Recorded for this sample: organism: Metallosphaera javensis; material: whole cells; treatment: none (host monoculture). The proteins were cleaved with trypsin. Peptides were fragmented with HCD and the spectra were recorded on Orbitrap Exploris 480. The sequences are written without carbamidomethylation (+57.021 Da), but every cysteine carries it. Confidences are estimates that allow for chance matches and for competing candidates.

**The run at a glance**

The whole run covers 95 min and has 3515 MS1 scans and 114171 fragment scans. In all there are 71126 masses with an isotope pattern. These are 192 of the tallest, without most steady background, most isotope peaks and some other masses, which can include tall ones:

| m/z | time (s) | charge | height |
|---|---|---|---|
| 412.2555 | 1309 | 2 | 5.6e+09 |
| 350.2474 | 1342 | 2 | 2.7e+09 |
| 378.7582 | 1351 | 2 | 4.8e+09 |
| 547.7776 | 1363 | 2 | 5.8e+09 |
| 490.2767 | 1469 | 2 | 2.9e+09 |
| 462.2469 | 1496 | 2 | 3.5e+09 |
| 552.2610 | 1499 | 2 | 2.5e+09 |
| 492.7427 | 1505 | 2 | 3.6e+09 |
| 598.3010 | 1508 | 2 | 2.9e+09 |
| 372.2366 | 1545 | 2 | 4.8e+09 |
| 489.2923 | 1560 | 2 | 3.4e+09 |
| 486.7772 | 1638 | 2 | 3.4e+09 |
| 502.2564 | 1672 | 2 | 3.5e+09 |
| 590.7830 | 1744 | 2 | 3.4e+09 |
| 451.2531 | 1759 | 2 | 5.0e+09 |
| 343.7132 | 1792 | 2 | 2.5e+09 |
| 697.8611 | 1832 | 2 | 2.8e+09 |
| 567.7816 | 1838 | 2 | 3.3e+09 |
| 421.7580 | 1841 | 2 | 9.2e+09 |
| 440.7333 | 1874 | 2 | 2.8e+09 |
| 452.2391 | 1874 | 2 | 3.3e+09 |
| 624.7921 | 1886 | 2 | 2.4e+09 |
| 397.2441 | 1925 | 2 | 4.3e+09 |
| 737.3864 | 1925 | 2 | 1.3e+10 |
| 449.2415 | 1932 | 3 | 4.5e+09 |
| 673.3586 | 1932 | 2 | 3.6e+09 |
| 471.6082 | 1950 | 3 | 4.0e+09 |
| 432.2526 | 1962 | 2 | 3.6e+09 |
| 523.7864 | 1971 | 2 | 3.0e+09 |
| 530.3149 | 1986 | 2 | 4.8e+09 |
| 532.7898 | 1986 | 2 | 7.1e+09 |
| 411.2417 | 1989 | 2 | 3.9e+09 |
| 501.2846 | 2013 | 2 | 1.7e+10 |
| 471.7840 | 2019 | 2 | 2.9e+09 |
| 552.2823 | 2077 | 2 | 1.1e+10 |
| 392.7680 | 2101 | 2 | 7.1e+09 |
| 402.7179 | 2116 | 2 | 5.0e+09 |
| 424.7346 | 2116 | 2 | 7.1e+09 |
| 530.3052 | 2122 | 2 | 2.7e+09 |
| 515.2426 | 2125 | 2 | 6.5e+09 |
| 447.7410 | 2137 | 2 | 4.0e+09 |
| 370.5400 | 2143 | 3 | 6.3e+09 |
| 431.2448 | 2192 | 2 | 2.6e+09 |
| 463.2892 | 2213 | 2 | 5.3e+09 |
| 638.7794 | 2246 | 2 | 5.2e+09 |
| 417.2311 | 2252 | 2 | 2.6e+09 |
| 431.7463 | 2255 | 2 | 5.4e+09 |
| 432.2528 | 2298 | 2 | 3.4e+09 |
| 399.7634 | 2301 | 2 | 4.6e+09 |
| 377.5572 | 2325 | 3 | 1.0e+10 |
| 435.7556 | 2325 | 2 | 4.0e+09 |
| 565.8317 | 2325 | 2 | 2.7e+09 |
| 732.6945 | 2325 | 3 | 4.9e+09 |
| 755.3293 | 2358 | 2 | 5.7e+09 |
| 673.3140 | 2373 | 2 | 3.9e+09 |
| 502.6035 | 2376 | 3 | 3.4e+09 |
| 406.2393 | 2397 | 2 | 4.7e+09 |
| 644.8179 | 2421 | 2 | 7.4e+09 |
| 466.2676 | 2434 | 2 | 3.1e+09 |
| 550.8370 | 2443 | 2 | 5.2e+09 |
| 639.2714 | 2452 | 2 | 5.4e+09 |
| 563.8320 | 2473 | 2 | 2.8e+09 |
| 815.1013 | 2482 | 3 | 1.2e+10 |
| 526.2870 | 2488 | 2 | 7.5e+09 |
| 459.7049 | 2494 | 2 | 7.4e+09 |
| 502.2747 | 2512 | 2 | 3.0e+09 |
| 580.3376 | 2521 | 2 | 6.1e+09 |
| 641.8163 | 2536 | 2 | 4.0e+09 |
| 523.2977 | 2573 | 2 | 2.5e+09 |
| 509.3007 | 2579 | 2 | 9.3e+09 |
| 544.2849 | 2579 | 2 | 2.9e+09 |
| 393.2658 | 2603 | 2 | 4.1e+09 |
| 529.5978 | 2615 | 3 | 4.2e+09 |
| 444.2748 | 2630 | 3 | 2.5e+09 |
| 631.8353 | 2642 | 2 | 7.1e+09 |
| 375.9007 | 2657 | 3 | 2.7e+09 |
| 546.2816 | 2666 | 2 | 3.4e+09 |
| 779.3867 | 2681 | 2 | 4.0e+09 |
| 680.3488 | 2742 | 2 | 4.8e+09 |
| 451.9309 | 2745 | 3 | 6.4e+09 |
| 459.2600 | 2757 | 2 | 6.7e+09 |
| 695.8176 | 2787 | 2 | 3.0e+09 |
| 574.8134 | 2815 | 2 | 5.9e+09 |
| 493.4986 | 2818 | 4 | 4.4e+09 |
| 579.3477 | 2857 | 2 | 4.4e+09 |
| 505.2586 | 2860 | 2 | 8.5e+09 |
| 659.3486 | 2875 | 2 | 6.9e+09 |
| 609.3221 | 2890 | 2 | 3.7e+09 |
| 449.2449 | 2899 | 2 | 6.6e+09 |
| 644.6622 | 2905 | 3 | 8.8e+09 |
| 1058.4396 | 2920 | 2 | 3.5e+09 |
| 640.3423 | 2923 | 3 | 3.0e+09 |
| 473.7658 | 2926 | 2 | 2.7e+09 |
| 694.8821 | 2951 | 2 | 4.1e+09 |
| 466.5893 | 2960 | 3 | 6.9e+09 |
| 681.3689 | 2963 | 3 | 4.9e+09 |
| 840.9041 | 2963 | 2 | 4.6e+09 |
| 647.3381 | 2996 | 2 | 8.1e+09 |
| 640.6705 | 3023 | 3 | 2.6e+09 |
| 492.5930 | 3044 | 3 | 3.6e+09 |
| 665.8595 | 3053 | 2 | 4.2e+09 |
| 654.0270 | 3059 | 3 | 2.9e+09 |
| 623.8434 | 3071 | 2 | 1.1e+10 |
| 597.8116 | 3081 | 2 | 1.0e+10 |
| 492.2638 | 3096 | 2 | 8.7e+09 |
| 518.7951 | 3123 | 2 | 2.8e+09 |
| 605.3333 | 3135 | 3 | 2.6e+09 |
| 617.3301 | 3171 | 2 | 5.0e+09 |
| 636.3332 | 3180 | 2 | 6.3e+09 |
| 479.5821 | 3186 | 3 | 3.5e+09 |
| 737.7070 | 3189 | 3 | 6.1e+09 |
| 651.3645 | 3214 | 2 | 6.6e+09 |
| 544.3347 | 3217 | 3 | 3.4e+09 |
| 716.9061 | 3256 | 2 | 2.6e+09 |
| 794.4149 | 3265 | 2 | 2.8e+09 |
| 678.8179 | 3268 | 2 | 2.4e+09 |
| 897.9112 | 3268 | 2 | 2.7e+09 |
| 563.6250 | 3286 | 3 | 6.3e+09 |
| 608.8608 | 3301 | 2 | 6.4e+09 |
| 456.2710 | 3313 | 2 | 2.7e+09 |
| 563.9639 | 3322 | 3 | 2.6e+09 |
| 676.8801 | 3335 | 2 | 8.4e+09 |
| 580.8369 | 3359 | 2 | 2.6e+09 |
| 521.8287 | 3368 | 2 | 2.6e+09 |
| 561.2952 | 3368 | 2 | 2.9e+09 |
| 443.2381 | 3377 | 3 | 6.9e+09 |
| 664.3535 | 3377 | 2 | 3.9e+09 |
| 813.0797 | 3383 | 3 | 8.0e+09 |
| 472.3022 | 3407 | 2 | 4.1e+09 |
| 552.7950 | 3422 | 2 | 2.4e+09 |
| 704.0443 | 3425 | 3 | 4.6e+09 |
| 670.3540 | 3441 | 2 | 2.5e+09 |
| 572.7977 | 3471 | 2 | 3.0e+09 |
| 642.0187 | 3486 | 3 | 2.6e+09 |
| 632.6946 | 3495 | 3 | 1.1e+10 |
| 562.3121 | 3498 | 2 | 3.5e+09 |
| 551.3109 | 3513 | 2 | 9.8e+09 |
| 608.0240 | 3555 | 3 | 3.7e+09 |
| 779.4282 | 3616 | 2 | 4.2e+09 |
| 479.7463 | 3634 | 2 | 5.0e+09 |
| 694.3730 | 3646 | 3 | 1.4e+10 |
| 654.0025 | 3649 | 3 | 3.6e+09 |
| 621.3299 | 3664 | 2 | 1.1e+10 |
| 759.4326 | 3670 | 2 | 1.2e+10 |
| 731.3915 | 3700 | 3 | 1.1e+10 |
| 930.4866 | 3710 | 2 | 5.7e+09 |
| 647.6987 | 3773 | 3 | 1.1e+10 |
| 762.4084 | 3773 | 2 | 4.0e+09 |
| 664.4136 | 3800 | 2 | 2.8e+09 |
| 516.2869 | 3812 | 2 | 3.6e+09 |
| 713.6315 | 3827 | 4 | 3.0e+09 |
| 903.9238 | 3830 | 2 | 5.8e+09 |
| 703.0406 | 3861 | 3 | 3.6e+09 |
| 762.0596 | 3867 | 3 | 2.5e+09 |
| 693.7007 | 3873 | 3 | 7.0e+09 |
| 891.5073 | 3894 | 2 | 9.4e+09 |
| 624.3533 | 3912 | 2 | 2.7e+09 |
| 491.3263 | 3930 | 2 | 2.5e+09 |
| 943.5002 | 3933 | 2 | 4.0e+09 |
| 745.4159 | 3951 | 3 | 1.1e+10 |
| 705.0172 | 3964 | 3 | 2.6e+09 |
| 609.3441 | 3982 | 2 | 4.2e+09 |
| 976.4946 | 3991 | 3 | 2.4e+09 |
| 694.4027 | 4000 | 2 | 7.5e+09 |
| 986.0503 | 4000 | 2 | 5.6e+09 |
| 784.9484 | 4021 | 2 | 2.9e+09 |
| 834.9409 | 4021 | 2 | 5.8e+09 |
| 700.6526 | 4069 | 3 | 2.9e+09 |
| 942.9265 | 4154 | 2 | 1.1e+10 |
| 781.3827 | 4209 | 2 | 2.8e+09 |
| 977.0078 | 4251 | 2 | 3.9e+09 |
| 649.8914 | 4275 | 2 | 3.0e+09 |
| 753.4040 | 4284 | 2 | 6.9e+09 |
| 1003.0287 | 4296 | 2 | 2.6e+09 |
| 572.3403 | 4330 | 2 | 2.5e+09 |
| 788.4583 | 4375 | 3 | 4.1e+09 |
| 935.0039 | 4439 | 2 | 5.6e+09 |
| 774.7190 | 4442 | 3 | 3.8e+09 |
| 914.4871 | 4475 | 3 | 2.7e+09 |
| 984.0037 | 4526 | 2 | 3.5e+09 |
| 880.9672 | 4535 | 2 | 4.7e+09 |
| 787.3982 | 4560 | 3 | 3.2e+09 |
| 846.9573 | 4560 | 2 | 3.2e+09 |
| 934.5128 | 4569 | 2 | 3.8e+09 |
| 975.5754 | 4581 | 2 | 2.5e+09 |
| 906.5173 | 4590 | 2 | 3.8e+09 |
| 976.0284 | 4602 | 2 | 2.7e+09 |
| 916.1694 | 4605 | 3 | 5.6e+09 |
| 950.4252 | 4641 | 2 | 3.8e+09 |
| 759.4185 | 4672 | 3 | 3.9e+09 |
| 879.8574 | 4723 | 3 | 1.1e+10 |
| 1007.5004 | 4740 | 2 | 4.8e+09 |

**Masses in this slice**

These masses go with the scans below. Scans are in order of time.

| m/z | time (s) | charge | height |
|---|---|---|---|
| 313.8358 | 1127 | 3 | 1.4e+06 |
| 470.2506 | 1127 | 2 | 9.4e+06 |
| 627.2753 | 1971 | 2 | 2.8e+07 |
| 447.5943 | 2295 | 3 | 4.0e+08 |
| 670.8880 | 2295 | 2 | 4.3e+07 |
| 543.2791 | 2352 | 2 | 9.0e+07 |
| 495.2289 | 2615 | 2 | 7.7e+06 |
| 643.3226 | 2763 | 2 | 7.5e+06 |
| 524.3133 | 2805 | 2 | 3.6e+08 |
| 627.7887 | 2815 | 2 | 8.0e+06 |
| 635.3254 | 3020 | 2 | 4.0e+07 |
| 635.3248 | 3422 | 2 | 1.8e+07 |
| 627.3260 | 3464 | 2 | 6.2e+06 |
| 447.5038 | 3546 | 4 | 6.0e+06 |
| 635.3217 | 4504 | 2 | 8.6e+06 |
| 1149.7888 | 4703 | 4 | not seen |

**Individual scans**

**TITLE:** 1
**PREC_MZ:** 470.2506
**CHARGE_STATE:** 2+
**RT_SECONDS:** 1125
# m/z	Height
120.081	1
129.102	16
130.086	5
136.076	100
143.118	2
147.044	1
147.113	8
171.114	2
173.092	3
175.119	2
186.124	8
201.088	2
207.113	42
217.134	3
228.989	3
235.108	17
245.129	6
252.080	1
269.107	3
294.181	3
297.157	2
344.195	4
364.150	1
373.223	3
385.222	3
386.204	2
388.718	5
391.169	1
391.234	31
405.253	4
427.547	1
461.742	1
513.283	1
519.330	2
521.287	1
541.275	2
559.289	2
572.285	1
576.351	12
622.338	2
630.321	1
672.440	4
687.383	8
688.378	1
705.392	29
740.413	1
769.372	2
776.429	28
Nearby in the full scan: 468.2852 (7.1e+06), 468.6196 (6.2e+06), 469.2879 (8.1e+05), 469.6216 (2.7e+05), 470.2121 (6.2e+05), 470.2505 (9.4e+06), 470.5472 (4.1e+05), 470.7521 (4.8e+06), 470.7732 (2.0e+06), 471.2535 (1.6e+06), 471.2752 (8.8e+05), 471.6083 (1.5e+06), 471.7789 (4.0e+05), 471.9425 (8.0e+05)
Call: YAEGKPFK (almost certain, 99%)
Fragment assignments:
immonium F: 120.081
y(1)-H2O: 129.102
y(1)-NH3: 130.086
immonium Y: 136.076
y(1): 147.113
int(AE-CO): 173.092
int(GK): 186.124
int(AE): 201.088
a(2): 207.113
int(PF-CO): 217.134
b(2): 235.108
int(PF): 245.129
y(2): 294.181
y(6)-H2O++: 344.195
b(3): 364.150
y(3)-H2O: 373.223
int(AEGK): 386.204
y(7)++: 388.718
y(3): 391.234
precursor-NH3++: 461.742
y(4): 519.330
y(5): 576.351
y(6)-H2O: 687.383
y(6): 705.392
y(7): 776.429

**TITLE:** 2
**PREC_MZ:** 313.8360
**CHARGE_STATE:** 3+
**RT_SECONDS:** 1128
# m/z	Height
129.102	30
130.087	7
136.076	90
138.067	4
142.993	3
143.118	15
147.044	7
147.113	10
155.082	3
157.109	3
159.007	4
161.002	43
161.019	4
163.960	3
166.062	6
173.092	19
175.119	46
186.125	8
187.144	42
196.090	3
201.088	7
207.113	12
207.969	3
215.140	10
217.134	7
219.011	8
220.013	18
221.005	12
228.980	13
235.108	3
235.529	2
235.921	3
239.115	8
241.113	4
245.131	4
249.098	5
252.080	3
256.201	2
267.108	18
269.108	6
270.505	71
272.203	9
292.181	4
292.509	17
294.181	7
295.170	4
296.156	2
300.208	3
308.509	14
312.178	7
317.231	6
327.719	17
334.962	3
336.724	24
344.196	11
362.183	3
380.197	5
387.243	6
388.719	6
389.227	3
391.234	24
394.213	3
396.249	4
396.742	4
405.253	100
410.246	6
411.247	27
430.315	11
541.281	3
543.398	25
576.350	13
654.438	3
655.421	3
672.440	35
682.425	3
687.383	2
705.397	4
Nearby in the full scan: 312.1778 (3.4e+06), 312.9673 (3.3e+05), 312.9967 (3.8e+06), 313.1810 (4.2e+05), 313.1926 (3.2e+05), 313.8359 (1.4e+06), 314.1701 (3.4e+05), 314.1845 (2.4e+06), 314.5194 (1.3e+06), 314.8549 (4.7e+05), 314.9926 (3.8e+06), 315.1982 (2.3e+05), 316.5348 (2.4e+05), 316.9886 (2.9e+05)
The same neutral mass as scan 1, in a different charge state and at about the same time. Recurring here: that scan's b(2), y(1), y(2), y(3), y(5), y(6) and y(7)++.
Call: YAEGKPFK (almost certain, 99%)
Fragment assignments:
y(1)-H2O: 129.102
y(1)-NH3: 130.087
immonium Y: 136.076
y(1): 147.113
a(2): 207.113
b(2): 235.108
y(2): 294.181
y(6)-H2O++: 344.196
y(7)++: 388.719
y(3): 391.234
y(5): 576.350
y(6)-H2O: 687.383
y(6): 705.397

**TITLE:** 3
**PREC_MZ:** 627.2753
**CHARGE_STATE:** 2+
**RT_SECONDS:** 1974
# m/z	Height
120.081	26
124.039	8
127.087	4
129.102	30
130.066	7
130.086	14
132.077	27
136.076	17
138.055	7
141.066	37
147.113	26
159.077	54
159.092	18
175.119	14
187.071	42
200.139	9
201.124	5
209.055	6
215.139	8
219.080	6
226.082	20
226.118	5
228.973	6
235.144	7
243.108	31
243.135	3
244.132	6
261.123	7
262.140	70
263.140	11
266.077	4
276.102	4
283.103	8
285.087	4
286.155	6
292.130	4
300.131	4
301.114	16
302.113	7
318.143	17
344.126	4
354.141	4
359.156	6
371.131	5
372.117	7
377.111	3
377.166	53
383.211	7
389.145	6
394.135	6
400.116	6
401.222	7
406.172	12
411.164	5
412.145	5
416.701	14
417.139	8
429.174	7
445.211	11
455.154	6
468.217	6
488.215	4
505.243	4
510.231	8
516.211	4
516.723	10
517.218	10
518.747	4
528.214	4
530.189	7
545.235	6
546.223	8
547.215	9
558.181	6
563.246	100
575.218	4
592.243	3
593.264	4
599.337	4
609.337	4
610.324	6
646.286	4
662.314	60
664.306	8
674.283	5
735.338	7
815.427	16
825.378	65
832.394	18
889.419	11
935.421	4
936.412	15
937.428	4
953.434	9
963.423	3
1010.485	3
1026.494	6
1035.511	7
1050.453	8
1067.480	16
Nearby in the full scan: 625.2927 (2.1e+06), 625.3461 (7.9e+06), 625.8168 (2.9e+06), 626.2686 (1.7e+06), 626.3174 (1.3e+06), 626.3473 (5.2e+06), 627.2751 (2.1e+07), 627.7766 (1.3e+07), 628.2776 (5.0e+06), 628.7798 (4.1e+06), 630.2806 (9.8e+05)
Call: GENQYVWDDK (almost certain, 99%)
Fragment assignments:
y(1)-H2O: 129.102
y(1)-NH3: 130.086
immonium Y: 136.076
y(1): 147.113
a(2): 159.077
immonium W: 159.092
b(2): 187.071
int(YV-CO): 235.144
int(NQ): 243.108
y(2)-H2O: 244.132
y(2): 262.140
int(YV): 263.140
b(3)-H2O: 283.103
int(VW): 286.155
int(QY): 292.130
b(3): 301.114
int(WD): 302.113
y(3)-H2O: 359.156
y(3): 377.166
int(NQY): 406.172
b(4)-H2O: 411.164
b(4)-NH3: 412.145
int(WDD): 417.139
b(4): 429.174
y(7)-H2O++: 468.217
int(NQYV): 505.243
int(VWDD): 516.211
y(4)-H2O: 545.235
y(4)-NH3: 546.223
y(4): 563.246
y(5): 662.314
b(6)-NH3: 674.283
y(6): 825.378
y(7)-H2O: 935.421
y(7)-NH3: 936.412
y(7): 953.434
y(8)-NH3: 1050.453
y(8): 1067.480

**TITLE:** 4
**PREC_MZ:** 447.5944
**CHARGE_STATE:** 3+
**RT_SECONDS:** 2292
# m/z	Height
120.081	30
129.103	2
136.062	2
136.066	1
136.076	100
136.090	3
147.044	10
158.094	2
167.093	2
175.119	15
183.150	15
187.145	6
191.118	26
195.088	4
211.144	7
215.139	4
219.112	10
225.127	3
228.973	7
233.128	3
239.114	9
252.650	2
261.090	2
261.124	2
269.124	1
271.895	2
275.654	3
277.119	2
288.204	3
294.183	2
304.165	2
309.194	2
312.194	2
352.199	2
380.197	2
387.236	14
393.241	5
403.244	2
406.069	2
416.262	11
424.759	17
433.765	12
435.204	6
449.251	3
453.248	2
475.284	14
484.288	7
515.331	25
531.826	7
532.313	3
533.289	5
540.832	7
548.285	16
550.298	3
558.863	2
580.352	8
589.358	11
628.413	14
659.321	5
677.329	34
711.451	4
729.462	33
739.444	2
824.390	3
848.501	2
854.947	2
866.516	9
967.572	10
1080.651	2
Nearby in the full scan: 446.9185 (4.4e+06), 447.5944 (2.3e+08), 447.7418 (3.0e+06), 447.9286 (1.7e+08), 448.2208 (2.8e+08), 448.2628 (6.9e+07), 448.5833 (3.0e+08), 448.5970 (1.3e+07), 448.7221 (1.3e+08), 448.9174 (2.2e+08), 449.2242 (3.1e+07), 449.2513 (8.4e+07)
Call: not identified

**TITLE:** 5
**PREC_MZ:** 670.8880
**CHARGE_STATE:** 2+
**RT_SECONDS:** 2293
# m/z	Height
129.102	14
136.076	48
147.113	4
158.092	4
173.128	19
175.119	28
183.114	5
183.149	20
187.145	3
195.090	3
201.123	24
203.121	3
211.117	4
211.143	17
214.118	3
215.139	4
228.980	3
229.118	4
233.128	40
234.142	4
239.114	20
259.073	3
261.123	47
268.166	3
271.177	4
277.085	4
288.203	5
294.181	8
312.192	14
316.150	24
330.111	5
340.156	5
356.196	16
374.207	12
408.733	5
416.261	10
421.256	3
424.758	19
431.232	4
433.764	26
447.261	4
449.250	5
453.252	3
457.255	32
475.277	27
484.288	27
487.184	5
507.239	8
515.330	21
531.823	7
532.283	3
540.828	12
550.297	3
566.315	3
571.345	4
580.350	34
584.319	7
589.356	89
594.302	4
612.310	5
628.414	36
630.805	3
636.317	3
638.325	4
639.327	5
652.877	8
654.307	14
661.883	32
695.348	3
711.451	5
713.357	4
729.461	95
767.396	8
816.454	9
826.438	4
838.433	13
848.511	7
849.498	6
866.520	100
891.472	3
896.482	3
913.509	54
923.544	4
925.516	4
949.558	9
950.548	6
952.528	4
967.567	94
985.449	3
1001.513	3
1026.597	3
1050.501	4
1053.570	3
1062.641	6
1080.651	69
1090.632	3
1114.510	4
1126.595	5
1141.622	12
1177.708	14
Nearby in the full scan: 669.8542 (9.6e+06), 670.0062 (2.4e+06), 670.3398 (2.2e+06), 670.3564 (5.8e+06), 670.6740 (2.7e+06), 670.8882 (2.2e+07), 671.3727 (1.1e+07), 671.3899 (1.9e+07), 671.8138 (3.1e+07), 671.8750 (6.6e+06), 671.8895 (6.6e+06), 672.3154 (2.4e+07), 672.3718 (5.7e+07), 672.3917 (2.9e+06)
Call: no reliable match

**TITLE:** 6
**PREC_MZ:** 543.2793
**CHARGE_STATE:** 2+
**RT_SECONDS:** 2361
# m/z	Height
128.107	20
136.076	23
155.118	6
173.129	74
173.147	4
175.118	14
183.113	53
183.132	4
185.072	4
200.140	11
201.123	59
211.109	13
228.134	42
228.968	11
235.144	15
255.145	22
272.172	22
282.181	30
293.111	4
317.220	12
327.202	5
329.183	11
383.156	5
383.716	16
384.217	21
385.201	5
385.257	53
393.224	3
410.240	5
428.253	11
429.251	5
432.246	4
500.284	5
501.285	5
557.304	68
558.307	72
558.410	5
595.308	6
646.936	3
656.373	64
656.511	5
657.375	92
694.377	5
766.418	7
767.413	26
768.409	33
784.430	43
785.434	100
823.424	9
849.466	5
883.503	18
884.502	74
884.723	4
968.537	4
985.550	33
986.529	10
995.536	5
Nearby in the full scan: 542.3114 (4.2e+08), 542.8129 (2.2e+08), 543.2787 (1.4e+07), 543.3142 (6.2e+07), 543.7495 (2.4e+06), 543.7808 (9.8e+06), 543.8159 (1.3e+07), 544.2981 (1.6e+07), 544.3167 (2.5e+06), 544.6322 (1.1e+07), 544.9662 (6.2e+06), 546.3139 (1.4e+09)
Call: VYEVYDGLK (highly likely, 90%)
Fragment assignments:
immonium Y: 136.076
a(2): 235.144
y(3): 317.220
y(4): 432.246
y(5): 595.308
y(6): 694.377
y(7): 823.424
Apparently also in the isolation window: VTVQVGDLPR [z=2] - y(1) 175.118, b(2) 201.123, y(2) 272.172, y(3) 385.257, b(4) 428.253, y(4) 500.284, y(5) 557.304, y(6) 656.373, y(7) 784.430, y(8) 883.503

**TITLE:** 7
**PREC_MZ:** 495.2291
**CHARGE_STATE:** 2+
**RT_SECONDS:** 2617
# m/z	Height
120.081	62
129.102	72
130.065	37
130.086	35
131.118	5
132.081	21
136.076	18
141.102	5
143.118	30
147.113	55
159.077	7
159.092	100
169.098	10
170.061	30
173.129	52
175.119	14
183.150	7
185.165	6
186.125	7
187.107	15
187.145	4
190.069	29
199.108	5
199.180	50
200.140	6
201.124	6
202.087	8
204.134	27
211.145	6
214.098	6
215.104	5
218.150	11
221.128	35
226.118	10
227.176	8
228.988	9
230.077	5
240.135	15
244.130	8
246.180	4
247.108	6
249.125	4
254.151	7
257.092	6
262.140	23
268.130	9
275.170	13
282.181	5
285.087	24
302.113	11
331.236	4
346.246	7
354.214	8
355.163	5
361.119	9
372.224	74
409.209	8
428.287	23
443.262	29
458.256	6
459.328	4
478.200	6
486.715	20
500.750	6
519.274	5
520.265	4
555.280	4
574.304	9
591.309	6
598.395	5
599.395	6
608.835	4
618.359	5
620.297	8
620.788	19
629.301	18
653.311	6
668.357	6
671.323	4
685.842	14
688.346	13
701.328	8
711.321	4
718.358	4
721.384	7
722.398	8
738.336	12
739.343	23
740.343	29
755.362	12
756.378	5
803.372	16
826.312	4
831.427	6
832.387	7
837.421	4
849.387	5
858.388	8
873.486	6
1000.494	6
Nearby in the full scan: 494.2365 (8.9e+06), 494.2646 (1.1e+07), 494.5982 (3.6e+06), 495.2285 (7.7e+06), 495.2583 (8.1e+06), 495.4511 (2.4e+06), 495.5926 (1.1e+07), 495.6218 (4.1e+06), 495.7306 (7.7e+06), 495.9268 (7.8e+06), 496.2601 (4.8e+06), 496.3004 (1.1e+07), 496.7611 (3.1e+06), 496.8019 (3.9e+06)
Call: WDNMAPAGK (almost certain, 99%)
Fragment assignments:
y(1)-H2O: 129.102
y(1)-NH3: 130.086
y(1): 147.113
immonium W: 159.092
y(2)-H2O: 186.125
y(2)-NH3: 187.107
y(2): 204.134
int(PAG): 226.118
int(APA): 240.135
y(3): 275.170
b(2): 302.113
y(4)-H2O: 354.214
int(DNM): 361.119
y(4): 372.224
y(5): 443.262
precursor-NH3++: 486.715
y(6): 574.304
y(7)-NH3: 671.323
y(7): 688.346
y(8): 803.372
b(8)-NH3: 826.312

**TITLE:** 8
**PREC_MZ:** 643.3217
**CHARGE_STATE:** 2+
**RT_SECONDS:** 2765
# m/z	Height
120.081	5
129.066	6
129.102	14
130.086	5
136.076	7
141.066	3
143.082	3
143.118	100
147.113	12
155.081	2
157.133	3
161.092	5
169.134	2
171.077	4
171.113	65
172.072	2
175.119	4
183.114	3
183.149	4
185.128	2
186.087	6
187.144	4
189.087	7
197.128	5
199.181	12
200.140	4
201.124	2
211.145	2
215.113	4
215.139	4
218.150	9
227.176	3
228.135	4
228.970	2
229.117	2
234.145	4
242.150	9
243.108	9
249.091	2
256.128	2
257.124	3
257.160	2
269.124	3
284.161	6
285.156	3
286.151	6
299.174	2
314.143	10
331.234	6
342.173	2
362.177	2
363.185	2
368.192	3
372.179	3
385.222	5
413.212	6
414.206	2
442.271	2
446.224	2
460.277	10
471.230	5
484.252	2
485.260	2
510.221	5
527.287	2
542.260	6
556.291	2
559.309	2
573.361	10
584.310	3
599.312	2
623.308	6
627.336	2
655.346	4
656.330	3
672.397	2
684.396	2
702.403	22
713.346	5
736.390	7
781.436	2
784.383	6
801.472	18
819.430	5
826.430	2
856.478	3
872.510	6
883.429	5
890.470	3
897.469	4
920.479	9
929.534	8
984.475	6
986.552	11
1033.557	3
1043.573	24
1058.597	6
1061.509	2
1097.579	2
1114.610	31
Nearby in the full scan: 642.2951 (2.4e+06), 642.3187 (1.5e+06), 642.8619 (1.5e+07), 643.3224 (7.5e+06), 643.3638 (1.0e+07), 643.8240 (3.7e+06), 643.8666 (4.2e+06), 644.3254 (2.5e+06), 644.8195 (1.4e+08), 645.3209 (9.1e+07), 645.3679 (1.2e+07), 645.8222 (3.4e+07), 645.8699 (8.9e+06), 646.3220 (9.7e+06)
Call: STLTM(ox)IIM(ox)ESK (highly likely, 90%)
Fragment assignments:
y(1)-H2O: 129.102
y(1)-NH3: 130.086
y(1): 147.113
a(2): 161.092
b(2)-H2O: 171.077
b(2): 189.087
y(2): 234.145
b(3)-H2O: 284.161
y(3): 363.185
y(4)-CH4SO: 446.224
y(4): 510.221
y(5)-CH4SO: 559.309
y(5): 623.308
y(6)-CH4SO: 672.397
y(6): 736.390
y(7)-CH4SO: 819.430
y(7): 883.429
y(8)-CH4SO: 920.479
y(8): 984.475
y(9)-CH4SO: 1033.557
Apparently also in the isolation window: AVAGGGAVEIEIAK [z=2] - b(2) 171.113, y(2) 218.150, b(3) 242.150, b(4) 299.174, y(3) 331.234, b(6) 413.212, y(4) 460.277, b(7) 484.252, y(5) 573.361, y(6) 702.403, y(7) 801.472, y(8) 872.510, y(9) 929.534, y(10) 986.552, y(11) 1043.573, y(12) 1114.610

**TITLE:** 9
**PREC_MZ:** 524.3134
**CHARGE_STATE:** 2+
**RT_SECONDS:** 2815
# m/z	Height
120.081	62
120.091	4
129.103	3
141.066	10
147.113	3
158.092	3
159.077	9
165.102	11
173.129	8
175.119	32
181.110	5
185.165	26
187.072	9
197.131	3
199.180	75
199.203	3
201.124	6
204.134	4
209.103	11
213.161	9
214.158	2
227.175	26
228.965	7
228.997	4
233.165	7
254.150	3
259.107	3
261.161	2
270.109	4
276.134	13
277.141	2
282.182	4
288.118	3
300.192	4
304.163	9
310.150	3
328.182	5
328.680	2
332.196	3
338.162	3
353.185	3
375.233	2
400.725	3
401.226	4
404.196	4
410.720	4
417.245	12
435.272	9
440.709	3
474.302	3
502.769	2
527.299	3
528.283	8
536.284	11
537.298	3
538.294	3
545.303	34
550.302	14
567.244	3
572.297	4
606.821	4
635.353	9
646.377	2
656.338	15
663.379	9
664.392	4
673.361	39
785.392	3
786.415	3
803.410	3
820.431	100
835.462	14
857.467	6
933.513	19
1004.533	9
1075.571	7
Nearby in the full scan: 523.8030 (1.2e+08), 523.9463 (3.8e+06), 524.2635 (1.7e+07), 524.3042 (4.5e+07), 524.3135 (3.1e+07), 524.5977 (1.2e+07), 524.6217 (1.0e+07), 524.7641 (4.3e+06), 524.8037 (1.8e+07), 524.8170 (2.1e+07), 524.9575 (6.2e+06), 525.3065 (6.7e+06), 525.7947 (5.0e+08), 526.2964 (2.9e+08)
Call: LVSLVGFQGK (almost certain, 99%)
Fragment assignments:
immonium F: 120.081
y(1)-H2O: 129.103
y(1): 147.113
a(2): 185.165
y(2): 204.134
b(2): 213.161
b(3)-H2O: 282.182
b(3): 300.192
y(3): 332.196
y(5): 536.284
y(6): 635.353
y(8): 835.462

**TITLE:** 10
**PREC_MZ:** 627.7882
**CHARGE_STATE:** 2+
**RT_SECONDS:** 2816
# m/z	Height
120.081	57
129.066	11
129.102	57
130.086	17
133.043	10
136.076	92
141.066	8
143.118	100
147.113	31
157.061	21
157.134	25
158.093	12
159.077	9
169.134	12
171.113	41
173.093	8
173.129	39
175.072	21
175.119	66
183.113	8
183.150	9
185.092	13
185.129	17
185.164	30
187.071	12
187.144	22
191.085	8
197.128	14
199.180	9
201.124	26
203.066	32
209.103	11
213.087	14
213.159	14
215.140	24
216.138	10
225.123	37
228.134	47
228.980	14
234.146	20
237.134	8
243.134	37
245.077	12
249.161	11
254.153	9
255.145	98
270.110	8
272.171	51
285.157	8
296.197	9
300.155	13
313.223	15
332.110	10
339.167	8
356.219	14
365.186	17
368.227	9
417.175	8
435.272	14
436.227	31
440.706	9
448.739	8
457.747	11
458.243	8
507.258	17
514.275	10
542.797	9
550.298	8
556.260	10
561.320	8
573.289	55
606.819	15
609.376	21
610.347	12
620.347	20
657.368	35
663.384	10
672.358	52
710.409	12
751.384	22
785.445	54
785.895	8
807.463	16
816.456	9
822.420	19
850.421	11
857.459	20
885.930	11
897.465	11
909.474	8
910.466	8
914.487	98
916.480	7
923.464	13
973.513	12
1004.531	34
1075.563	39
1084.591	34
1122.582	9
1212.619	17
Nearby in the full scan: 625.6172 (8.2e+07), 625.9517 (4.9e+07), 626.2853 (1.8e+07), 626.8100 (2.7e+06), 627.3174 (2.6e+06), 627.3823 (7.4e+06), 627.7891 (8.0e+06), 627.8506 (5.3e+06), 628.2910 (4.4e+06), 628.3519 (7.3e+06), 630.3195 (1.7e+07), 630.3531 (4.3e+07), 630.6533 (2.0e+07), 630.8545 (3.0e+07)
Call: SDETAMLAAMSK (highly likely, 90%)
Fragment assignments:
y(1)-H2O: 129.102
y(1)-NH3: 130.086
y(1): 147.113
a(2): 175.072
b(2): 203.066
y(2)-H2O: 216.138
y(2): 234.146
b(3): 332.110
y(3): 365.186
y(4): 436.227
y(5): 507.258
y(6): 620.347
y(7): 751.384
y(8): 822.420
y(9): 923.464

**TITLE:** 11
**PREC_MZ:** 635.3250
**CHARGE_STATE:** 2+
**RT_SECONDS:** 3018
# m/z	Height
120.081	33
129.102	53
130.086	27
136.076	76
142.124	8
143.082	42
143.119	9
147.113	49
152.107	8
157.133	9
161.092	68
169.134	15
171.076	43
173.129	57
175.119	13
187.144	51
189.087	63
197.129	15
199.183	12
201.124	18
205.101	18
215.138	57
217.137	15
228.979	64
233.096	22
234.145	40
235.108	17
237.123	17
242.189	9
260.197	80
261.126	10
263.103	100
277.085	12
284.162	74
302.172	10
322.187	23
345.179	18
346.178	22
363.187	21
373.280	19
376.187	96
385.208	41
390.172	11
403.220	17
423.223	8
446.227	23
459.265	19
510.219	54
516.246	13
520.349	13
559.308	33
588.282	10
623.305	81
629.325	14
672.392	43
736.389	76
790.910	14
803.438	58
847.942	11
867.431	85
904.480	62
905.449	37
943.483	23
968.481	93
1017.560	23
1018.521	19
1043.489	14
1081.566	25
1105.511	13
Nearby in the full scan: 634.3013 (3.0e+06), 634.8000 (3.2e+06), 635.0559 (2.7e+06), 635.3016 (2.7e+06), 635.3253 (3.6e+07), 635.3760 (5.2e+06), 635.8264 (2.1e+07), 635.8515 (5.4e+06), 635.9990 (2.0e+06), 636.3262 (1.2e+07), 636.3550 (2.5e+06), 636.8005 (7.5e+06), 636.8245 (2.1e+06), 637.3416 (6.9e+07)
Against scan 8, this peptide measures about 15.99 Da lighter. Recurring here: scan 8's b(2), y(1), y(2), y(3), y(4), y(5) and y(6). Shifted by that mass: that scan's y(7) to 867.431, y(8) to 968.481.
Call: STLTMIIM(ox)ESK (almost certain, 99%)
Fragment assignments:
y(1)-H2O: 129.102
y(1)-NH3: 130.086
y(1): 147.113
a(2): 161.092
b(2)-H2O: 171.076
b(2): 189.087
y(2): 234.145
b(3)-H2O: 284.162
b(3): 302.172
y(3)-H2O: 345.179
int(LTM): 346.178
y(3): 363.187
b(4)-H2O: 385.208
int(IM(ox)E): 390.172
b(4): 403.220
y(4)-CH4SO: 446.227
int(LTMI): 459.265
y(4): 510.219
b(5)-H2O: 516.246
y(5)-CH4SO: 559.308
y(5): 623.305
b(6)-H2O: 629.325
y(6)-CH4SO: 672.392
y(6): 736.389
y(7): 867.431
y(8)-CH4SO: 904.480
y(8): 968.481
y(9)-CH4SO: 1017.560
y(9): 1081.566

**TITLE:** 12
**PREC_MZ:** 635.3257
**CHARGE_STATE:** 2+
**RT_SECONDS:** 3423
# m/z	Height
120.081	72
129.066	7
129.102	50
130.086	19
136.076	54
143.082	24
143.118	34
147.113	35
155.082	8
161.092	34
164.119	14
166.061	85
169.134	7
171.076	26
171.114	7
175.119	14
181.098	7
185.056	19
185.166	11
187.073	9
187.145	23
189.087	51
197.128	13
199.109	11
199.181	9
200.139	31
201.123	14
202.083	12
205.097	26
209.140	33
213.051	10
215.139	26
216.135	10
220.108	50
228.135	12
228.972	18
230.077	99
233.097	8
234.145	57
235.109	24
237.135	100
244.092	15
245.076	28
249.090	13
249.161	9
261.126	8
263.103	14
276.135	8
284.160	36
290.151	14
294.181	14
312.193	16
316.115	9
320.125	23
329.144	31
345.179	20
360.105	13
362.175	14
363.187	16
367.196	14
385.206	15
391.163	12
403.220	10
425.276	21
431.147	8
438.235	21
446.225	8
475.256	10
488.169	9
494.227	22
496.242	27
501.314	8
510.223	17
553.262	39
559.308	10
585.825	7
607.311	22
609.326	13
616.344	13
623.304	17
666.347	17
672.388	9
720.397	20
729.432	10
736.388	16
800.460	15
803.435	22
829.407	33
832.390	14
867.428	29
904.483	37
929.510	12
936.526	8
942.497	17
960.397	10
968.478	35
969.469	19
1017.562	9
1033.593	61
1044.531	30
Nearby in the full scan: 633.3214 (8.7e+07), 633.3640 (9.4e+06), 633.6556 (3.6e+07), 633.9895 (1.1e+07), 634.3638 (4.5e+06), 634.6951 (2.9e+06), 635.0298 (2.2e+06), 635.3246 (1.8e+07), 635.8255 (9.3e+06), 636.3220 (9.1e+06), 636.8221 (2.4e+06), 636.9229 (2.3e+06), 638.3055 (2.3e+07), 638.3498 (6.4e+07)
Same precursor as scan 11, but 7 min later. A modification may sit on another residue here, which would move the fragments between the two sites. Shared peaks include that scan's b(2), b(4), y(1), y(2), y(3), y(7) and y(8).
Call: STLTM(ox)IIMESK (more likely than not, 70%); else STLTMIIM(ox)ESK (less likely, 25%)
The peaks do not settle the modification site.
Fragment assignments (first sequence):
y(1)-H2O: 129.102
y(1)-NH3: 130.086
y(1): 147.113
a(2): 161.092
b(2)-H2O: 171.076
b(2): 189.087
y(2)-H2O: 216.135
y(2): 234.145
b(3)-H2O: 284.160
y(3)-H2O: 345.179
int(LTM(ox)): 362.175
y(3): 363.187
b(4)-H2O: 385.206
b(4): 403.220
int(LTM(ox)I): 475.256
y(4): 494.227
y(5): 607.311
y(6): 720.397
y(7)-CH4SO: 803.435
y(7): 867.428
y(8)-CH4SO: 904.483
y(8): 968.478
y(9)-CH4SO: 1017.562

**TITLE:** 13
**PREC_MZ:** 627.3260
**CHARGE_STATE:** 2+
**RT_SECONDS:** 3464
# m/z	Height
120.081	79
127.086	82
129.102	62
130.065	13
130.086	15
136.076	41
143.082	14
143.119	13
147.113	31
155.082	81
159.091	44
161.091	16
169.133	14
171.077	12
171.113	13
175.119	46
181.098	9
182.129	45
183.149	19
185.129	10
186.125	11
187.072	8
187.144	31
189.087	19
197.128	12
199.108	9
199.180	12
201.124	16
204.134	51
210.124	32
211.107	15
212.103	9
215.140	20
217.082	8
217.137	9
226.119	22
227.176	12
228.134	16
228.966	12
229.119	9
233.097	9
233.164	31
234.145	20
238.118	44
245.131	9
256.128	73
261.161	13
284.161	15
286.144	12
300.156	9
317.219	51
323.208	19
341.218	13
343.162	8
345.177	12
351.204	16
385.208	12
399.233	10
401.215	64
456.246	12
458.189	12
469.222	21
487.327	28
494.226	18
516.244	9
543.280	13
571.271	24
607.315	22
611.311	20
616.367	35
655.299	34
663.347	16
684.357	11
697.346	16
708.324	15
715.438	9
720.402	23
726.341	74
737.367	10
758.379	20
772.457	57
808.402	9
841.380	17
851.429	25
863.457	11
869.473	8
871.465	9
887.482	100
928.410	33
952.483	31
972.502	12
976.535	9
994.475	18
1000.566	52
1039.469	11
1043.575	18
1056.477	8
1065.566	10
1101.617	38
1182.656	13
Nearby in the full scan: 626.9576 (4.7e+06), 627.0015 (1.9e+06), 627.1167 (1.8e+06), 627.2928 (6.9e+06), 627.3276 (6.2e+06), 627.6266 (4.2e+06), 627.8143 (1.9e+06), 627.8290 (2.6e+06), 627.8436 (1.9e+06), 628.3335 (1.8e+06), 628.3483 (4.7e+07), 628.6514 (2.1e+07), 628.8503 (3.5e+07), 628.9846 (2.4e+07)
Relative to scan 11, this peptide measures about 16.00 Da lighter. Shared peaks include scan 11's b(2), y(1) and y(2). Shifted by that mass: that scan's y(4) to 494.226, y(5) to 607.315, y(6) to 720.402, y(7) to 851.429, y(8) to 952.483.
Call: STLTMIIMESK (highly likely, 90%)
Fragment assignments:
y(1)-H2O: 129.102
y(1)-NH3: 130.086
y(1): 147.113
a(2): 161.091
b(2)-H2O: 171.077
b(2): 189.087
y(2): 234.145
b(3)-H2O: 284.161
y(3)-H2O: 345.177
b(4)-H2O: 385.208
y(4): 494.226
b(5)-H2O: 516.244
y(5): 607.315
y(6): 720.402
y(7): 851.429
y(8): 952.483
y(9): 1065.566
Apparently also in the isolation window: ERIPDDPQSWWYMR [z=3] - y(1) 175.119, b(3) 399.233, y(3) 469.222, b(5) 611.311, y(4) 655.299, b(6) 726.341, y(5) 841.380, y(6) 928.410, y(7) 1056.477

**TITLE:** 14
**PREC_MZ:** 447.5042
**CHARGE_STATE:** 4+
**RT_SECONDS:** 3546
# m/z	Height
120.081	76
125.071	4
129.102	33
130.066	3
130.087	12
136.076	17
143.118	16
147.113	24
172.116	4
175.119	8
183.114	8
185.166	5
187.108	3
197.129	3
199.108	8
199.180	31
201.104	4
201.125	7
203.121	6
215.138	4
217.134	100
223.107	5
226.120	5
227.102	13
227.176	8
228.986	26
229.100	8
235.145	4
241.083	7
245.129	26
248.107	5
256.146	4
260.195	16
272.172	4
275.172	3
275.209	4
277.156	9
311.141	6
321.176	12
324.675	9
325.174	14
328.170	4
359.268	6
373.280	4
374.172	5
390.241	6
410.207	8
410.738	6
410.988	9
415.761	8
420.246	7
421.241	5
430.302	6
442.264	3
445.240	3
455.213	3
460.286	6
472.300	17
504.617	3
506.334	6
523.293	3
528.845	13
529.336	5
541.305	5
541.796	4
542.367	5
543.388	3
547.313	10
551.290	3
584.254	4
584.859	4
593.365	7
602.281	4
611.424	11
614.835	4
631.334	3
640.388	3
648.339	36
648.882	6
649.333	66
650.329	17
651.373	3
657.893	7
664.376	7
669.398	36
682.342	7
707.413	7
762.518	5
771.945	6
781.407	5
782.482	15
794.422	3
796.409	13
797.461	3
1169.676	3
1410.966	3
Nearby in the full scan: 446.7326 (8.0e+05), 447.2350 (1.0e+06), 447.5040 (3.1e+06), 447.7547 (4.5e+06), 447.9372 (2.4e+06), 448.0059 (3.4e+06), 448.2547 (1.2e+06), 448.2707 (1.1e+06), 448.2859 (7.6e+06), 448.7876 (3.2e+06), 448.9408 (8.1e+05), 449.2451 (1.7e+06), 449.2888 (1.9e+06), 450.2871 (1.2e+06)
Call: FPEVEE(me)VLKEIANKK (about even, 55%); else FPEVEEVLK(me)EIANKK (less likely, 10%)
The peaks do not settle the modification site.
Fragment assignments (first sequence):
immonium F: 120.081
y(1)-H2O: 129.102
y(1)-NH3: 130.087
y(1): 147.113
a(2): 217.134
b(2): 245.129
y(2): 275.209
b(3): 374.172
y(14)++++: 410.738
y(14)++++ 13C: 410.988
y(7)++: 415.761
int(KEIA): 442.264
int(PEVE): 455.213
y(4): 460.286
y(8)++: 472.300
y(14)+++: 547.313
y(10)-NH3++: 584.859
y(10)++: 593.365
b(5): 602.281
y(11)-H2O++: 648.882
y(11)++: 657.893
y(12)++: 707.413
y(13)++: 771.945

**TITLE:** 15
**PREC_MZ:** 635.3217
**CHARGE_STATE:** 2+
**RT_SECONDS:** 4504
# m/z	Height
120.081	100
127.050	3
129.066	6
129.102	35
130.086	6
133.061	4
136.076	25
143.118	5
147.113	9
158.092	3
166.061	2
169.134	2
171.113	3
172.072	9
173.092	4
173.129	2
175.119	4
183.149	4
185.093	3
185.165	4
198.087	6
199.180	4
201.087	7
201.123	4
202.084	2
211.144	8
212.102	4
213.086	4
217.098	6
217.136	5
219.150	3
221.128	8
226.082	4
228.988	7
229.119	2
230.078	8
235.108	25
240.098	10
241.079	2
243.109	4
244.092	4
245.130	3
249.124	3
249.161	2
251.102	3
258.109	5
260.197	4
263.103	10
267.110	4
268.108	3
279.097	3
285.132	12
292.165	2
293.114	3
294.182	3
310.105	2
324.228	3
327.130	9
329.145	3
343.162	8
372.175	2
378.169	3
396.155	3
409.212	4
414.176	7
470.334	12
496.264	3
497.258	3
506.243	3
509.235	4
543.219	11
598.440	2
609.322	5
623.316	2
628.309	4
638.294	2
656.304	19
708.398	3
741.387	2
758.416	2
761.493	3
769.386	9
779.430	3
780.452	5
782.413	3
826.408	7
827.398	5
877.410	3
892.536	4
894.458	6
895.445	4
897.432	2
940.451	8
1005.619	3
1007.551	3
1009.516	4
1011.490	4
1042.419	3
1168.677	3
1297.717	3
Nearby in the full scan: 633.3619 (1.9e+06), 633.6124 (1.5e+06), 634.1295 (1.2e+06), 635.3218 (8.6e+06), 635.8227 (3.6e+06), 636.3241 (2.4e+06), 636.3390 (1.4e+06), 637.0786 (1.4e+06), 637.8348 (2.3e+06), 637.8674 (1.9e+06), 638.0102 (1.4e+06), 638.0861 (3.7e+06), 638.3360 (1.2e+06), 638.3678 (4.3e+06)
Call: DFLDAVTVDFK (almost certain, 99%)
Fragment assignments:
immonium F: 120.081
y(1)-H2O: 129.102
y(1)-NH3: 130.086
y(1): 147.113
a(2): 235.108
b(2): 263.103
y(2): 294.182
y(3): 409.212
y(5): 609.322
y(6): 708.398
y(7): 779.430
y(8): 894.458
y(9): 1007.551
Apparently also in the isolation window: FDQTFVDYVKEYLMYKPLIK [z=4] - y(2) 260.197, y(4) 470.334, y(6) 761.493, y(7) 892.536, y(8) 1005.619, y(9) 1168.677, y(10) 1297.717

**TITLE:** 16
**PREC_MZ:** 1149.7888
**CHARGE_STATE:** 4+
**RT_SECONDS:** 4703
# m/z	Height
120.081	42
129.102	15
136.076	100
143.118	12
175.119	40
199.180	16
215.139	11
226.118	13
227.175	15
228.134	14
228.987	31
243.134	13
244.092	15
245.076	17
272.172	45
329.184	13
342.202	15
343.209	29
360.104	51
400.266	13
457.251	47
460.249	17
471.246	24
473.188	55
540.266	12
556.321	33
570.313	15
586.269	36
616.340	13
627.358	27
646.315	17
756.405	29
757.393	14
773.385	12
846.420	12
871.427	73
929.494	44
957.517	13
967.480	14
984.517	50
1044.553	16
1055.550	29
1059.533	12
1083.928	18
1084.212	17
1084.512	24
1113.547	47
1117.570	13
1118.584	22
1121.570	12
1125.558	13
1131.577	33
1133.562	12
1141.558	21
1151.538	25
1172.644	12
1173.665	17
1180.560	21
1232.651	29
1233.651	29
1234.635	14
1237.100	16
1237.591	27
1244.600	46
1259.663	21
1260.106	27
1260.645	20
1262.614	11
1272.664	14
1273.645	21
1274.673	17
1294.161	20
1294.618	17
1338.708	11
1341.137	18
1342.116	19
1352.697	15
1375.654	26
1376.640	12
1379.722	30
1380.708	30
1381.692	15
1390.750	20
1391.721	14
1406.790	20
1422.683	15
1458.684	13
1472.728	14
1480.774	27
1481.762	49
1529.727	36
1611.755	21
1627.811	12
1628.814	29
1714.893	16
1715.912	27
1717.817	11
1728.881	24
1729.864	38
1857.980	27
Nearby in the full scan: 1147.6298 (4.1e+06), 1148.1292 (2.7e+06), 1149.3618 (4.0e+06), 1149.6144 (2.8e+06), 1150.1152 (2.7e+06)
Call: DDELIIGCAGGDLRPQIHSEVLEYYVDYMMEIDEAVNAPR (highly likely, 90%)
Fragment assignments:
immonium Y: 136.076
y(1): 175.119
y(2): 272.172
int(EVL): 342.202
y(3): 343.209
b(3): 360.104
y(4): 457.251
int(DELI): 471.246
b(4): 473.188
y(5): 556.321
b(5): 586.269
y(6): 627.358
y(7): 756.405
y(8): 871.427
y(9)-NH3: 967.480
y(9): 984.517
y(10): 1113.547
y(11): 1244.600
b(24)++: 1341.137
b(25)++: 1422.683
b(27)++: 1529.727

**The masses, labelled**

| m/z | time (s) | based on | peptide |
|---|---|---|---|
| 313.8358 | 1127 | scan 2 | YAEGKPFK |
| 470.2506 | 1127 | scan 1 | YAEGKPFK |
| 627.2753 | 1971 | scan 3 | GENQYVWDDK |
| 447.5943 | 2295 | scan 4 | unassigned |
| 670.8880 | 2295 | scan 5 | unassigned |
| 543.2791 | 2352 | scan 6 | VYEVYDGLK |
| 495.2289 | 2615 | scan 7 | WDNMAPAGK |
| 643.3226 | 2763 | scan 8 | STLTM(ox)IIM(ox)ESK |
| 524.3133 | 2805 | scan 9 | LVSLVGFQGK |
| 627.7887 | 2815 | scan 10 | SDETAMLAAMSK |
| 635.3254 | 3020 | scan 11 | STLTMIIM(ox)ESK |
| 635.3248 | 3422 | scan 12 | STLTM(ox)IIMESK (site uncertain) |
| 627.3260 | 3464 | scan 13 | STLTMIIMESK |
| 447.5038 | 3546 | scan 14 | FPEVEE(me)VLKEIANKK (uncertain) |
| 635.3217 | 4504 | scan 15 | DFLDAVTVDFK |
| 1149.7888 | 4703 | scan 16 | DDELIIGCAGGDLRPQIHSEVLEYYVDYMMEIDEAVNAPR |